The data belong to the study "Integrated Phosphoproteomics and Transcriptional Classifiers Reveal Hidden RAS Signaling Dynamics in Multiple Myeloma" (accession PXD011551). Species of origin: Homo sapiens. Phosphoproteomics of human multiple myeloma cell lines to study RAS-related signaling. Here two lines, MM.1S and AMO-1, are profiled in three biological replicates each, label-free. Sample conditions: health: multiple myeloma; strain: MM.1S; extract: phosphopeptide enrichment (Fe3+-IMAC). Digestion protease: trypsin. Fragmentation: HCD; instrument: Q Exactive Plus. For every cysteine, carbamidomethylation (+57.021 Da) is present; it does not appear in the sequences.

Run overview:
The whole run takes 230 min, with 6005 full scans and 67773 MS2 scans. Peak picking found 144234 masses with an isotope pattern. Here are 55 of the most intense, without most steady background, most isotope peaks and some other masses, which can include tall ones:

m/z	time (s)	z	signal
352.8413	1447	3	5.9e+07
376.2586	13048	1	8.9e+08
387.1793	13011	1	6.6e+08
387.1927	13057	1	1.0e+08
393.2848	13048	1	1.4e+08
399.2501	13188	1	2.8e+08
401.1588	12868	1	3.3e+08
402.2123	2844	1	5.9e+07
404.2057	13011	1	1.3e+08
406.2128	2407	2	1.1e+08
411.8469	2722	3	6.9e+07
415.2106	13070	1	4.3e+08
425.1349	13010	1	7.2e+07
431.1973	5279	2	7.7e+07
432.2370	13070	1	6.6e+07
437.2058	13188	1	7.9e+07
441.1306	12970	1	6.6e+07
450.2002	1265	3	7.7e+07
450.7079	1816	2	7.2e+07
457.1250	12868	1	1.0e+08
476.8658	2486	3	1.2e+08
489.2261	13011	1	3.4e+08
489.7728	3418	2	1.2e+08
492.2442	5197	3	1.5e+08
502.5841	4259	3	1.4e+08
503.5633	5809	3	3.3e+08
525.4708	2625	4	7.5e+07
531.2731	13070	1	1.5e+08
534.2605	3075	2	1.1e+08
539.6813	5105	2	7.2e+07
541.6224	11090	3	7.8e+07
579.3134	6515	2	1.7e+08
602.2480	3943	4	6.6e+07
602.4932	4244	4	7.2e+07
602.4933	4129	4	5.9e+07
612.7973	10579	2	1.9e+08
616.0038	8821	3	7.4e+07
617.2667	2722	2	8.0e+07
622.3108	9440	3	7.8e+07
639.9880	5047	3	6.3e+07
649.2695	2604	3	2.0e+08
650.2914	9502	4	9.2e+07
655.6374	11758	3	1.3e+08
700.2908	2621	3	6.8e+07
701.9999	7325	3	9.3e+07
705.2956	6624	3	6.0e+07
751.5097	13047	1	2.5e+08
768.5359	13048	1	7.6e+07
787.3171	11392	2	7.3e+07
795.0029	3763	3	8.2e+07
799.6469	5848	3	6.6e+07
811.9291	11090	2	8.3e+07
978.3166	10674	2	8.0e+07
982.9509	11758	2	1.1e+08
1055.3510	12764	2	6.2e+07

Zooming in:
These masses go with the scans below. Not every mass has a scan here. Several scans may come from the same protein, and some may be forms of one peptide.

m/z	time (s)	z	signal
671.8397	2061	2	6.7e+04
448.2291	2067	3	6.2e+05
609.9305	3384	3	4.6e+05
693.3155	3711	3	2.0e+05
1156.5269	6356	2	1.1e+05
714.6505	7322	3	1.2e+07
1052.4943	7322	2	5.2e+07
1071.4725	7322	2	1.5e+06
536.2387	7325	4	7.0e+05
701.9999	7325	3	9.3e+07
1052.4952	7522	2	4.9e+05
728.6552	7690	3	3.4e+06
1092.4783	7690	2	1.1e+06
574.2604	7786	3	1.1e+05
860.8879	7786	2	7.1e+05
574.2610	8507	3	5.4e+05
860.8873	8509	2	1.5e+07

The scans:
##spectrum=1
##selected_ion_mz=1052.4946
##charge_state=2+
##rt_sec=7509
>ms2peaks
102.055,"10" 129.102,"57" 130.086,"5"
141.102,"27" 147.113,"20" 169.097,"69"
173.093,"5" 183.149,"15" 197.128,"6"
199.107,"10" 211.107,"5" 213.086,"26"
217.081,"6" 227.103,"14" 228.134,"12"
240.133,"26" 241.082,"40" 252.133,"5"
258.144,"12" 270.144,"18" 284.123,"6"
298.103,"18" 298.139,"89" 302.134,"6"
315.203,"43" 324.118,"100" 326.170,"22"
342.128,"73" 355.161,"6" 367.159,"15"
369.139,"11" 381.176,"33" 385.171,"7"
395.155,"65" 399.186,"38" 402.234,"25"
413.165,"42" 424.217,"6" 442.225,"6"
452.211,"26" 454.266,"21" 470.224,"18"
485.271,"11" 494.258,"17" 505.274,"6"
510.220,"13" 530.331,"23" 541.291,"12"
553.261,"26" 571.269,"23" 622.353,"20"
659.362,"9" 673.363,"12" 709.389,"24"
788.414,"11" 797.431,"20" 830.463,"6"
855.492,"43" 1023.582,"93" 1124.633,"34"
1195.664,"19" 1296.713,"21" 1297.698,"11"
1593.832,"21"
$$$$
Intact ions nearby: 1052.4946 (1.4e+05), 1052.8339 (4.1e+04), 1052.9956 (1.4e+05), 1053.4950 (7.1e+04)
Top hit: [Acetyl]-S[Phospho]ETAPAETATPAPVEKSPAK
Est. probability: 55%
Other possibilities: [Acetyl]-SET[Phospho]APAETATPAPVEKSPAK, 45%
Source protein: Histone H1.5 (H1-5, P16401)
Interpreted peaks (first sequence): [(102.055, "imm E"), (129.102, "y1-H2O"), (130.086, "y1-NH3"), (147.113, "y1"), (240.133, "int. APA"), (241.082, "b2-H3PO4"), (252.133, "int. TAP-H2O"), (270.144, "int. TAP"), (284.123, "int. ETA-H2O"), (298.139, "int. PAE"), (302.134, "int. ETA"), (315.203, "y3"), (326.170, "int. PVE"), (342.128, "b3-H3PO4"), (399.186, "int. ETAP"), (402.234, "y4"), (413.165, "b4-H3PO4"), (454.266, "int. PVEK"), (470.224, "int. PAETA"), (494.258, "int. PAPVE"), (510.220, "b5-H3PO4"), (530.331, "y5"), (571.269, "int. PAETAT"), (622.353, "int. PAPVEK"), (788.414, "y16-H2O 2+"), (797.431, "y16 2+"), (855.492, "y8"), (1023.582, "y10"), (1124.633, "y11"), (1195.664, "y12"), (1296.713, "y13"), (1593.832, "y16")]

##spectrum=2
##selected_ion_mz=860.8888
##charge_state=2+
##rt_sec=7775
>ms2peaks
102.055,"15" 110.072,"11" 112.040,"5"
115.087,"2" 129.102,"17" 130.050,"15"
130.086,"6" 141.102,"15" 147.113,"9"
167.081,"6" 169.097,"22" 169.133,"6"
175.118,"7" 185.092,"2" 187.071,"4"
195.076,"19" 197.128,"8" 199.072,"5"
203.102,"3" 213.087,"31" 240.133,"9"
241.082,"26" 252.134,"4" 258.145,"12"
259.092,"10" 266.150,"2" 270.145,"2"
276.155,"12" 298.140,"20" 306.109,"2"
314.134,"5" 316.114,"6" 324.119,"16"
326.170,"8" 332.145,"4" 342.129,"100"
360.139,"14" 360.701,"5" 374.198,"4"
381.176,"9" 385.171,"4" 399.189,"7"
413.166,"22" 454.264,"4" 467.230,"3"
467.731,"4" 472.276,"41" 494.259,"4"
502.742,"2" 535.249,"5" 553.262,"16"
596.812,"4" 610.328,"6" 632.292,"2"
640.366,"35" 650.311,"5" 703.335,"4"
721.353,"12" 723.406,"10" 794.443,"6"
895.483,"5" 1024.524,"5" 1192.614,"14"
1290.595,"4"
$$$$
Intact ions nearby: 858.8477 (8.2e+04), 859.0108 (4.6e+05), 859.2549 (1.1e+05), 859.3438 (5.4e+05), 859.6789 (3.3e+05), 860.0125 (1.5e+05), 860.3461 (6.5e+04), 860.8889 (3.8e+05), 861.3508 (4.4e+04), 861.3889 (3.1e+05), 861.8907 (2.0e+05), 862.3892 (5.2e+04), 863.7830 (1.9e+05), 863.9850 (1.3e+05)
Top hit: [Acetyl]-SETAPAETAT[Phospho]PAPVEK
Est. probability: 98%
Source protein: Histone H1.5 (H1-5, P16401)
Interpreted peaks: [(102.055, "a1"), (129.102, "y1-H2O"), (130.050, "b1"), (130.086, "y1-NH3"), (141.102, "int. AP-CO"), (147.113, "y1"), (169.097, "int. AP"), (169.133, "int. PV-CO"), (197.128, "int. PV"), (240.133, "int. APA"), (241.082, "b2-H2O"), (252.134, "int. TAP-H2O"), (258.145, "y2-H2O"), (259.092, "b2"), (266.150, "int. PAP"), (270.145, "int. TAP"), (276.155, "y2"), (298.140, "int. PAE"), (326.170, "int. PVE"), (332.145, "a3"), (342.129, "b3-H2O"), (360.139, "b3"), (399.189, "int. ETAP"), (413.166, "b4-H2O"), (454.264, "y4-H2O"), (472.276, "y4"), (494.259, "int. PAPVE"), (596.812, "y12-H3PO4 2+"), (640.366, "y6"), (723.406, "y7-H3PO4"), (794.443, "y8-H3PO4"), (895.483, "y9-H3PO4"), (1024.524, "y10-H3PO4"), (1192.614, "y12-H3PO4"), (1290.595, "y12")]

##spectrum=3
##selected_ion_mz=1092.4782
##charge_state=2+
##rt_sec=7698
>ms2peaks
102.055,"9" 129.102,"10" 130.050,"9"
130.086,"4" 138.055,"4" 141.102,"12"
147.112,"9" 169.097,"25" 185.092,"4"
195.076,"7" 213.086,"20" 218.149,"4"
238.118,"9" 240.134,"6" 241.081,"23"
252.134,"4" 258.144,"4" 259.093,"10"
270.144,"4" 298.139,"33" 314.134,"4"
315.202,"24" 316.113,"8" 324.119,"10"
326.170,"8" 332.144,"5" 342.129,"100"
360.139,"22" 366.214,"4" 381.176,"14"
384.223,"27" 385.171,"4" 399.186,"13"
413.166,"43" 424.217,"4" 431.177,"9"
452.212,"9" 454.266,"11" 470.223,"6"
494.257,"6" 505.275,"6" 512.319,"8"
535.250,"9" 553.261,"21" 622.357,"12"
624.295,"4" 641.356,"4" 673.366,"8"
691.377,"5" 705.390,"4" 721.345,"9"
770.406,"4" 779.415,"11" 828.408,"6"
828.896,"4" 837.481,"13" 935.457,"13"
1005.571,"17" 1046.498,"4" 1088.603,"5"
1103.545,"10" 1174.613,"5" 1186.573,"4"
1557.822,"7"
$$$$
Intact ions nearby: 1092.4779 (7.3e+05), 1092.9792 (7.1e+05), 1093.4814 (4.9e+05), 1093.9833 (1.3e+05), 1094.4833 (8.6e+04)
Against scan 2, this peptide measures about 463.18 Da heavier. Recurring here: scan 2's b1, b2, b3 and y1. Moved by the same mass: that scan's y4 to 935.457 (y8 here), y6 to 1103.545 (y10 here).
Top hit: [Acetyl]-SETAPAETAT[Phospho]PAPVEKS[Phospho]PAK
Est. probability: 90%
Other possibilities: [Acetyl]-SETAPAET[Phospho]ATPAPVEKS[Phospho]PAK, 10%
Source protein: Histone H1.5 (H1-5, P16401)
Interpreted peaks (first sequence): [(102.055, "a1"), (129.102, "y1-H2O"), (130.050, "b1"), (130.086, "y1-NH3"), (141.102, "int. AP-CO"), (147.112, "y1"), (169.097, "int. AP"), (218.149, "y2"), (240.134, "int. APA"), (241.081, "b2-H2O"), (252.134, "int. TAP-H2O"), (258.144, "int. EK"), (259.093, "b2"), (270.144, "int. TAP"), (298.139, "int. PAE"), (315.202, "y3"), (326.170, "int. PVE"), (332.144, "a3"), (342.129, "b3-H2O"), (360.139, "b3"), (384.223, "y4-H3PO4"), (399.186, "int. ETAP"), (413.166, "b4-H2O"), (431.177, "b4"), (454.266, "int. PVEK"), (470.223, "int. PAETA"), (494.257, "int. PAPVE"), (512.319, "y5-H3PO4"), (622.357, "int. PAPVEK"), (641.356, "y6-H3PO4"), (828.408, "y16-H3PO4 2+"), (837.481, "y8-H3PO4"), (935.457, "y8"), (1005.571, "y10-H3PO4"), (1103.545, "y10")]

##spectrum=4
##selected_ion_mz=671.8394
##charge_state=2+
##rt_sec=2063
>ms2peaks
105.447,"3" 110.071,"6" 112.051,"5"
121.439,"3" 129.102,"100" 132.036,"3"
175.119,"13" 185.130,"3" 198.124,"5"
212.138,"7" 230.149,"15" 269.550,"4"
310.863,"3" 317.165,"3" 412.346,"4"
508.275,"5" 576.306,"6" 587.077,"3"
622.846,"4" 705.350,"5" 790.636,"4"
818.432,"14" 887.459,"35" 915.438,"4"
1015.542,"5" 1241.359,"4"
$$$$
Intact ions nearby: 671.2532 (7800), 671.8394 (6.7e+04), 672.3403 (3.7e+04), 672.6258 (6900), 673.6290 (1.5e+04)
Top hit: TKKS[Phospho]LESINSR
Est. probability: 99%
Source protein: Large ribosomal subunit protein eL30 (RPL30, P62888)
Interpreted peaks: [(175.119, "y1"), (212.138, "b2-H2O"), (230.149, "b2"), (508.275, "y9-H3PO4 2+"), (576.306, "y5"), (622.846, "parent-H3PO4 2+"), (705.350, "y6"), (818.432, "y7"), (887.459, "y8-H3PO4"), (1015.542, "y9-H3PO4")]

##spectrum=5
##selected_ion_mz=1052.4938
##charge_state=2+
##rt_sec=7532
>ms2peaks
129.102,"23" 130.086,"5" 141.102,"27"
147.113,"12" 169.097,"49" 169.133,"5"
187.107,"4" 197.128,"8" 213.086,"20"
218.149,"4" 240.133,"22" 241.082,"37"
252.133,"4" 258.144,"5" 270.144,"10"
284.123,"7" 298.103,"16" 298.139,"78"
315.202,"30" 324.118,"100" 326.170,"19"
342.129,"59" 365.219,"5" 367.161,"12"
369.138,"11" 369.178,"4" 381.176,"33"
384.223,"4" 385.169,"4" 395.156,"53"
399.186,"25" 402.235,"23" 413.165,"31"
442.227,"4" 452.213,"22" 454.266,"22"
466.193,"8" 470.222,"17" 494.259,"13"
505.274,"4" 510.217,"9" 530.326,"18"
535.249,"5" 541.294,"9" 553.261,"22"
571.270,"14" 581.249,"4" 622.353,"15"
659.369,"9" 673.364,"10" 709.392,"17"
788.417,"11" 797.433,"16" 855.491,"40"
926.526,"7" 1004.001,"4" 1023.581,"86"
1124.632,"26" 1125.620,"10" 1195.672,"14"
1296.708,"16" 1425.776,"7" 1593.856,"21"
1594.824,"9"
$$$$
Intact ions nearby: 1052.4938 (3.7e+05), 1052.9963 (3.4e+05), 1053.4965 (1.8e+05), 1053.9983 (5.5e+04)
Against scan 3, the neutral mass is about 79.97 Da lighter. Shared peaks include that scan's y1, y2 and y3. Shifted by that mass: that scan's y8 to 855.491, y10 to 1023.581.
Top hit: [Acetyl]-S[Phospho]ETAPAETATPAPVEKSPAK
Est. probability: 50%
Other possibilities: [Acetyl]-SET[Phospho]APAETATPAPVEKSPAK, 50%
Source protein: Histone H1.5 (H1-5, P16401)
Interpreted peaks (first sequence): [(129.102, "y1-H2O"), (130.086, "y1-NH3"), (147.113, "y1"), (218.149, "y2"), (240.133, "int. APA"), (241.082, "b2-H3PO4"), (252.133, "int. TAP-H2O"), (270.144, "int. TAP"), (298.139, "int. PAE"), (315.202, "y3"), (326.170, "int. PVE"), (342.129, "b3-H3PO4"), (365.219, "int. PAPV"), (369.178, "int. APAE"), (384.223, "y4-H2O"), (399.186, "int. ETAP"), (402.235, "y4"), (413.165, "b4-H3PO4"), (442.227, "int. EKSP"), (454.266, "int. PVEK"), (470.222, "int. PAETA"), (494.259, "int. PAPVE"), (510.217, "b5-H3PO4"), (530.326, "y5"), (541.294, "int. PVEKS"), (571.270, "int. PAETAT"), (581.249, "b6-H3PO4"), (622.353, "int. PAPVEK"), (659.369, "y6"), (788.417, "y16-H2O 2+"), (797.433, "y16 2+"), (855.491, "y8"), (926.526, "y9"), (1023.581, "y10"), (1124.632, "y11"), (1195.672, "y12"), (1296.708, "y13"), (1425.776, "y14"), (1593.856, "y16")]

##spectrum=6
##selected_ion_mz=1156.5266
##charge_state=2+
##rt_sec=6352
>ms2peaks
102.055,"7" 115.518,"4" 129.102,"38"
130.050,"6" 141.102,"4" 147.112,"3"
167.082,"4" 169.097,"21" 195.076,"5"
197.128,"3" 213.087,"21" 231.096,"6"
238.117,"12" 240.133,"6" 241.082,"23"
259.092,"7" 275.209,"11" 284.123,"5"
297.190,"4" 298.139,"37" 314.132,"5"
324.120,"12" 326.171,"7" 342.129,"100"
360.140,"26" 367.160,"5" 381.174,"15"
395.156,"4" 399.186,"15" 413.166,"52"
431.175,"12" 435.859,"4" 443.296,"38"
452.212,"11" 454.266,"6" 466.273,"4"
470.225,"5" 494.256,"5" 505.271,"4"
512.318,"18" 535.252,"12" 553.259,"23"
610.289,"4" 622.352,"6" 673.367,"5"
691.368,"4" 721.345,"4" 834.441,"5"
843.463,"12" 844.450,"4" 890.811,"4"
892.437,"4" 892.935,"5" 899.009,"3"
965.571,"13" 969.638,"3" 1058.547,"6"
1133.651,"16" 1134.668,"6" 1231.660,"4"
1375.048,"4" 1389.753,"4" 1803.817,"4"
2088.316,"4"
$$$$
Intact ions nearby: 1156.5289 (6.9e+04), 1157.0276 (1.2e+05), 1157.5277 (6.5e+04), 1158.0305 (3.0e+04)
Compared with scan 3, this peptide measures about 128.10 Da heavier. Recurring here: that scan's b1, b2, b3, b4 and y1. Shifted by that mass: that scan's y3 to 443.296 (y4 here), y10 to 1231.660 (y11 here).
Top hit: [Acetyl]-SETAPAETAT[Phospho]PAPVEKS[Phospho]PAKK
Est. probability: 65%
Other possibilities: [Acetyl]-SETAPAET[Phospho]ATPAPVEKS[Phospho]PAKK, 30%
Source protein: Histone H1.5 (H1-5, P16401)
Interpreted peaks (first sequence): [(102.055, "a1"), (129.102, "y1-H2O"), (130.050, "b1"), (141.102, "int. AP-CO"), (147.112, "y1"), (169.097, "int. AP"), (197.128, "int. PV"), (231.096, "a2"), (240.133, "int. APA"), (241.082, "b2-H2O"), (259.092, "b2"), (275.209, "y2"), (297.190, "int. PAK"), (298.139, "int. PAE"), (326.171, "int. PVE"), (342.129, "b3-H2O"), (360.140, "b3"), (399.186, "int. ETAP"), (413.166, "b4-H2O"), (431.175, "b4"), (443.296, "y4"), (454.266, "int. PVEK"), (470.225, "int. PAETA"), (512.318, "y5-H3PO4"), (610.289, "y5"), (622.352, "int. PAPVEK"), (892.437, "y17-H3PO4 2+"), (892.935, "y17-H3PO4 2+ iso1"), (965.571, "y9-H3PO4"), (1133.651, "y11-H3PO4"), (1231.660, "y11")]

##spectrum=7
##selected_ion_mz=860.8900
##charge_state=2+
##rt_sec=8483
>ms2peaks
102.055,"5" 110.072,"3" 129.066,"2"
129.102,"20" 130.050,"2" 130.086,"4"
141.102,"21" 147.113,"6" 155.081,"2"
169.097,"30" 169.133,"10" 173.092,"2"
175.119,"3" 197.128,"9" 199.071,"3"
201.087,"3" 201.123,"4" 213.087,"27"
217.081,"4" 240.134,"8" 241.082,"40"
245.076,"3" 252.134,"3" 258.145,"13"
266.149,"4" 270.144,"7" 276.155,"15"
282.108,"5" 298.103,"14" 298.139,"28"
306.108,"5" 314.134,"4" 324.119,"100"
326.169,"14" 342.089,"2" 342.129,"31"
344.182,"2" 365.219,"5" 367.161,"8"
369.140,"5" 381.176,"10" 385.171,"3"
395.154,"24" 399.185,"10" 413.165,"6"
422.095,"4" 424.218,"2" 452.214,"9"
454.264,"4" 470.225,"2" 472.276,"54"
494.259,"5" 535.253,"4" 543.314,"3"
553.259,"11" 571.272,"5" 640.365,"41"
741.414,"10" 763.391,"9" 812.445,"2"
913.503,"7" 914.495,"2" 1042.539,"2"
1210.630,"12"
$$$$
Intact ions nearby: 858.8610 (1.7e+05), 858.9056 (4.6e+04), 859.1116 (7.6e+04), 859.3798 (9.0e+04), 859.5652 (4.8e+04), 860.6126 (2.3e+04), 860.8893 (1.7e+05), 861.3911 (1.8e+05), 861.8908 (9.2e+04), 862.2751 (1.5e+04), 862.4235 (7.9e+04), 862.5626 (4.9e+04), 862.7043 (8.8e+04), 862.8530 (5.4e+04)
The same precursor as scan 2, but 12 min later. A modification may sit on another residue here, which would move the fragments between the two sites. Recurring here: that scan's y1, y2, y4 and y6.
Top hit: [Acetyl]-S[Phospho]ETAPAETATPAPVEK
Est. probability: 90%
Other possibilities: [Acetyl]-SET[Phospho]APAETATPAPVEK, 10%
Source protein: Histone H1.5 (H1-5, P16401)
Interpreted peaks (first sequence): [(102.055, "imm E"), (129.102, "y1-H2O"), (130.086, "y1-NH3"), (147.113, "y1"), (240.134, "int. APA"), (241.082, "b2-H3PO4"), (252.134, "int. TAP-H2O"), (258.145, "y2-H2O"), (266.149, "int. PAP"), (270.144, "int. TAP"), (276.155, "y2"), (298.139, "int. PAE"), (326.169, "int. PVE"), (342.129, "b3-H3PO4"), (365.219, "int. PAPV"), (399.185, "int. ETAP"), (413.165, "b4-H3PO4"), (422.095, "b3-H2O"), (454.264, "y4-H2O"), (470.225, "int. PAETA"), (472.276, "y4"), (494.259, "int. PAPVE"), (543.314, "y5"), (571.272, "int. PAETAT"), (640.365, "y6"), (741.414, "y7"), (812.445, "y8"), (913.503, "y9"), (1042.539, "y10"), (1210.630, "y12")]

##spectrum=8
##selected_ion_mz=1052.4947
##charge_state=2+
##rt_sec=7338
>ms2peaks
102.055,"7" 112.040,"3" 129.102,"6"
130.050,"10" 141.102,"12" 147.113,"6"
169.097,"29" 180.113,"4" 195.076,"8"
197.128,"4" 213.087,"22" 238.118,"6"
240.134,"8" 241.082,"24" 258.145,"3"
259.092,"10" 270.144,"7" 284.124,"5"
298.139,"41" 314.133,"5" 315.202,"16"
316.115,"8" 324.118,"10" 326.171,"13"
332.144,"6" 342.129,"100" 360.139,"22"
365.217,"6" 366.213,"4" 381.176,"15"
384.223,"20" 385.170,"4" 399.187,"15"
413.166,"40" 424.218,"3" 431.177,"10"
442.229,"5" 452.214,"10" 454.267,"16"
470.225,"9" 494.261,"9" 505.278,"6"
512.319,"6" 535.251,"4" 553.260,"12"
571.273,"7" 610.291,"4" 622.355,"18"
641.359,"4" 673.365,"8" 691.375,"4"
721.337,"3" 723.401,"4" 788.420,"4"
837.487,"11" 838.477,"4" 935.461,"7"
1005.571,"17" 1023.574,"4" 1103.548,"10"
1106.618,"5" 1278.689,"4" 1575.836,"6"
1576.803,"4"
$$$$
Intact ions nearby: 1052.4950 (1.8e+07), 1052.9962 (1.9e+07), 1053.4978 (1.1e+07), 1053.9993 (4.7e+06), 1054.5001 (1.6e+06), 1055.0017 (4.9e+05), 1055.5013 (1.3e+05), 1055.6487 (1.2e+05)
Compared with scan 3, the neutral mass is about 79.97 Da lighter. Recurring here: that scan's b1, b2, b3, b4, y1, y3, y8 and y10.
Top hit: [Acetyl]-SETAPAETATPAPVEKS[Phospho]PAK
Est. probability: 99%
Source protein: Histone H1.5 (H1-5, P16401)
Interpreted peaks: [(102.055, "a1"), (129.102, "y1-H2O"), (130.050, "b1"), (141.102, "int. AP-CO"), (147.113, "y1"), (169.097, "int. AP"), (197.128, "int. PV"), (240.134, "int. APA"), (241.082, "b2-H2O"), (258.145, "int. EK"), (259.092, "b2"), (270.144, "int. TAP"), (298.139, "int. PAE"), (315.202, "y3"), (326.171, "int. PVE"), (332.144, "a3"), (342.129, "b3-H2O"), (360.139, "b3"), (365.217, "int. PAPV"), (384.223, "y4-H3PO4"), (399.187, "int. ETAP"), (413.166, "b4-H2O"), (431.177, "b4"), (454.267, "int. PVEK"), (470.225, "int. PAETA"), (494.261, "int. PAPVE"), (512.319, "y5-H3PO4"), (571.273, "int. PAETAT"), (610.291, "y5"), (622.355, "int. PAPVEK"), (641.359, "y6-H3PO4"), (788.420, "y16-H3PO4 2+"), (837.487, "y8-H3PO4"), (935.461, "y8"), (1005.571, "y10-H3PO4"), (1103.548, "y10"), (1106.618, "y11-H3PO4"), (1575.836, "y16-H3PO4")]

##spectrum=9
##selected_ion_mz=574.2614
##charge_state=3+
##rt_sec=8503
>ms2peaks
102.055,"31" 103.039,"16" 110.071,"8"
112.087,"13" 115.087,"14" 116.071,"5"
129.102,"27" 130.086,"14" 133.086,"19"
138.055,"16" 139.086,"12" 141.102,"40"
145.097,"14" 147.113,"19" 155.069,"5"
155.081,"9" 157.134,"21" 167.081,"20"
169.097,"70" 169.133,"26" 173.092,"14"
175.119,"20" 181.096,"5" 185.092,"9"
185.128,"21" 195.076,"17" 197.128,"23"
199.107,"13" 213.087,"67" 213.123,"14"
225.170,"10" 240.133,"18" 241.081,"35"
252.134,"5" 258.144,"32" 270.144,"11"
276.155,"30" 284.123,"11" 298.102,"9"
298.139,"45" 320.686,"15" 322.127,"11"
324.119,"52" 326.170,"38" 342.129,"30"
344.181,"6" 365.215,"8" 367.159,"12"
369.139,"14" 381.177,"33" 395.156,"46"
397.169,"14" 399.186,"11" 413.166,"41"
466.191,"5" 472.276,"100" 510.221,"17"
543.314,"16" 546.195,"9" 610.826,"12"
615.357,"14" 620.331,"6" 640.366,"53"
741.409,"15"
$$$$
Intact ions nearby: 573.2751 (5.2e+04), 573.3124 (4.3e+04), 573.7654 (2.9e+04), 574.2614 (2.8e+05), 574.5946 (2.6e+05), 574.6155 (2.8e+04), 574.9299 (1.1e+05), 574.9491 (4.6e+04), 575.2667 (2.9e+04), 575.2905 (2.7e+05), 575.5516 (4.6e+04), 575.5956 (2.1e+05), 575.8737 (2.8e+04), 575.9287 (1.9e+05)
Top hit: [Acetyl]-S[Phospho]ETAPAETATPAPVEK
Est. probability: 45%
Other possibilities: [Acetyl]-SET[Phospho]APAETATPAPVEK, 35%; [Acetyl]-SETAPAET[Phospho]ATPAPVEK, 15%
Source protein: Histone H1.5 (H1-5, P16401)
Interpreted peaks (first sequence): [(102.055, "imm E"), (129.102, "y1-H2O"), (130.086, "y1-NH3"), (147.113, "y1"), (240.133, "int. APA"), (241.081, "b2-H3PO4"), (252.134, "int. TAP-H2O"), (258.144, "y2-H2O"), (270.144, "int. TAP"), (276.155, "y2"), (298.139, "int. PAE"), (320.686, "y6 2+"), (326.170, "int. PVE"), (342.129, "b3-H3PO4"), (365.215, "int. PAPV"), (399.186, "int. ETAP"), (413.166, "b4-H3PO4"), (472.276, "y4"), (510.221, "b5-H3PO4"), (543.314, "y5"), (640.366, "y6"), (741.409, "y7")]

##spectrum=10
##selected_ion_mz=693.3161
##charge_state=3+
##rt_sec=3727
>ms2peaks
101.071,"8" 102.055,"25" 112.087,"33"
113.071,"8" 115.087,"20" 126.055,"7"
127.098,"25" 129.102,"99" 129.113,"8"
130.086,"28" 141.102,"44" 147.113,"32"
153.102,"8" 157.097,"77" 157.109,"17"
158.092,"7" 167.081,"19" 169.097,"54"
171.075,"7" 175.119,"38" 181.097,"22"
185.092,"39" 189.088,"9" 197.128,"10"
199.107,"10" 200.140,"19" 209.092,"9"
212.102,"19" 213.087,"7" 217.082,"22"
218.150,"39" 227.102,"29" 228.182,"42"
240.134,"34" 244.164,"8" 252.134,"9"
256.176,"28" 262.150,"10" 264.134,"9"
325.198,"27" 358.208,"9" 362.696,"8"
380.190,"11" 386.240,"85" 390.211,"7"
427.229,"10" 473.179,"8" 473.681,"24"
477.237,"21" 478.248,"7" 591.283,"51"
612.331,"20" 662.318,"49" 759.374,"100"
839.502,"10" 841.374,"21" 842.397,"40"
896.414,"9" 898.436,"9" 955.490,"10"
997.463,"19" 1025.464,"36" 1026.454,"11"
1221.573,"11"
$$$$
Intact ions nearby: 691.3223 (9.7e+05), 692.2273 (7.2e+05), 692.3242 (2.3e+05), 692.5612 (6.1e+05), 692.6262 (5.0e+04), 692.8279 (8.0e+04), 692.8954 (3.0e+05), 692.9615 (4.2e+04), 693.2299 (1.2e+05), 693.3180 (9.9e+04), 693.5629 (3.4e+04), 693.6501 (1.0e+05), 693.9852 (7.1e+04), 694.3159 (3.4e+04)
Top hit: SPPREGSQGELT[Phospho]PANSQSR
Est. probability: 99%
Source protein: COP9 signalosome complex subunit 1 (GPS1, Q13098)
Interpreted peaks: [(101.071, "imm Q"), (102.055, "imm E"), (112.087, "imm R-NH3"), (129.113, "imm R"), (157.097, "a2"), (157.109, "y1-H2O"), (158.092, "y1-NH3"), (167.081, "b2-H2O"), (175.119, "y1"), (185.092, "b2"), (262.150, "y2"), (264.134, "b3-H2O"), (380.190, "y7 2+"), (390.211, "y3"), (477.237, "y4"), (478.248, "y9-H3PO4 2+"), (591.283, "y5"), (662.318, "y6"), (759.374, "y7"), (896.414, "b9"), (898.436, "y17-H3PO4 2+"), (955.490, "y9-H3PO4"), (997.463, "a10"), (1025.464, "b10"), (1221.573, "b12-H3PO4")]

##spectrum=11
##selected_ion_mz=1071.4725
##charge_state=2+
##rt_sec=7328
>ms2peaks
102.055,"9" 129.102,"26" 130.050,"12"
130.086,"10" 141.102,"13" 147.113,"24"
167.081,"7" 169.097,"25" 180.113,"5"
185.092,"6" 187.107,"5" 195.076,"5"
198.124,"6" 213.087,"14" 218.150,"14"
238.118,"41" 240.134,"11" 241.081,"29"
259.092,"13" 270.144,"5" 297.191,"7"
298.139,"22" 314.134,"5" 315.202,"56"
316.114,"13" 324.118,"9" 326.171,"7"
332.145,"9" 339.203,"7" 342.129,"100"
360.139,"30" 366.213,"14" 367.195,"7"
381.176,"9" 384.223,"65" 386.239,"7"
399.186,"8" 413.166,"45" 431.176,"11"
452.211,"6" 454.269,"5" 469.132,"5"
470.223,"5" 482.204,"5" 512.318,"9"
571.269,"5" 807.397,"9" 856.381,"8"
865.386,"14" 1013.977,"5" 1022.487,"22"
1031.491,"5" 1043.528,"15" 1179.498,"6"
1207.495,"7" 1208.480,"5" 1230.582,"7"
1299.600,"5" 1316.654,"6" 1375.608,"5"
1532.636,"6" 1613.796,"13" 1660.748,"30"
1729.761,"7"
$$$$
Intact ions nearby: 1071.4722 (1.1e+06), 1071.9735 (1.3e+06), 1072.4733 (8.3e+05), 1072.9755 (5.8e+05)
Compared with scan 8, this peptide measures about 37.96 Da heavier. Shared peaks include scan 8's y1 and y3. Shifted by that mass: scan 8's b4 to 469.132.
Top hit: S[Phospho]ETAPAETATPAPVEKS[Phospho]PAK
Est. probability: 85%
Source protein: Histone H1.5 (H1-5, P16401)
Interpreted peaks: [(102.055, "imm E"), (129.102, "y1-H2O"), (130.086, "y1-NH3"), (147.113, "y1"), (218.150, "y2"), (240.134, "int. APA"), (270.144, "int. TAP"), (297.191, "y3-H2O"), (298.139, "int. PAE"), (315.202, "y3"), (326.171, "int. PVE"), (367.195, "int. TPAP"), (384.223, "y4-H3PO4"), (399.186, "int. ETAP"), (469.132, "b4"), (470.223, "int. PAETA"), (482.204, "y4"), (512.318, "y5-H3PO4"), (571.269, "int. PAETAT"), (865.386, "b17-H3PO4 2+"), (1022.487, "parent-H3PO4 2+"), (1179.498, "a12"), (1207.495, "b12"), (1532.636, "b15"), (1660.748, "b16"), (1729.761, "b17-H3PO4")]

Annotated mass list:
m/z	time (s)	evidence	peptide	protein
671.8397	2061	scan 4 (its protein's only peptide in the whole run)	TKKS[Phospho]LESINSR	RPL30 (rests on one peptide)
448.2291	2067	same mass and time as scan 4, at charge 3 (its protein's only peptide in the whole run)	TKKS[Phospho]LESINSR	RPL30 (rests on one peptide)
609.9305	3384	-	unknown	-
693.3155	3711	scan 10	SPPREGSQGELT[Phospho]PANSQSR	GPS1
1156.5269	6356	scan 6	[Acetyl]-SETAPAETAT[Phospho]PAPVEKS[Phospho]PAKK (site uncertain)	H1-5
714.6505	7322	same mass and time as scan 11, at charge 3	S[Phospho]ETAPAETATPAPVEKS[Phospho]PAK	H1-5
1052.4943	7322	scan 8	[Acetyl]-SETAPAETATPAPVEKS[Phospho]PAK	H1-5
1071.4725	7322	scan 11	S[Phospho]ETAPAETATPAPVEKS[Phospho]PAK	H1-5
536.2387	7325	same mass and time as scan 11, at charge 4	S[Phospho]ETAPAETATPAPVEKS[Phospho]PAK	H1-5
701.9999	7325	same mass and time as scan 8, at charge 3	[Acetyl]-SETAPAETATPAPVEKS[Phospho]PAK	H1-5
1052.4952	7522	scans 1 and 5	[Acetyl]-S[Phospho]ETAPAETATPAPVEKSPAK (site uncertain)	H1-5
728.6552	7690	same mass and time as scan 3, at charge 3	[Acetyl]-SETAPAETAT[Phospho]PAPVEKS[Phospho]PAK (site uncertain)	H1-5
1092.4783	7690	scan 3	[Acetyl]-SETAPAETAT[Phospho]PAPVEKS[Phospho]PAK (site uncertain)	H1-5
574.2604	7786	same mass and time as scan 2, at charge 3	[Acetyl]-SETAPAETAT[Phospho]PAPVEK	H1-5
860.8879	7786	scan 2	[Acetyl]-SETAPAETAT[Phospho]PAPVEK	H1-5
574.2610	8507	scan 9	[Acetyl]-S[Phospho]ETAPAETATPAPVEK (site uncertain)	H1-5
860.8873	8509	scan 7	[Acetyl]-S[Phospho]ETAPAETATPAPVEK (site uncertain)	H1-5

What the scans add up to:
- Scans 1, 2, 3, 5, 6, 7, 8, 9 and 11: 3 peptides of Histone H1.5 (H1-5, P16401). These scans cover residues 2-22 of its 226 residues.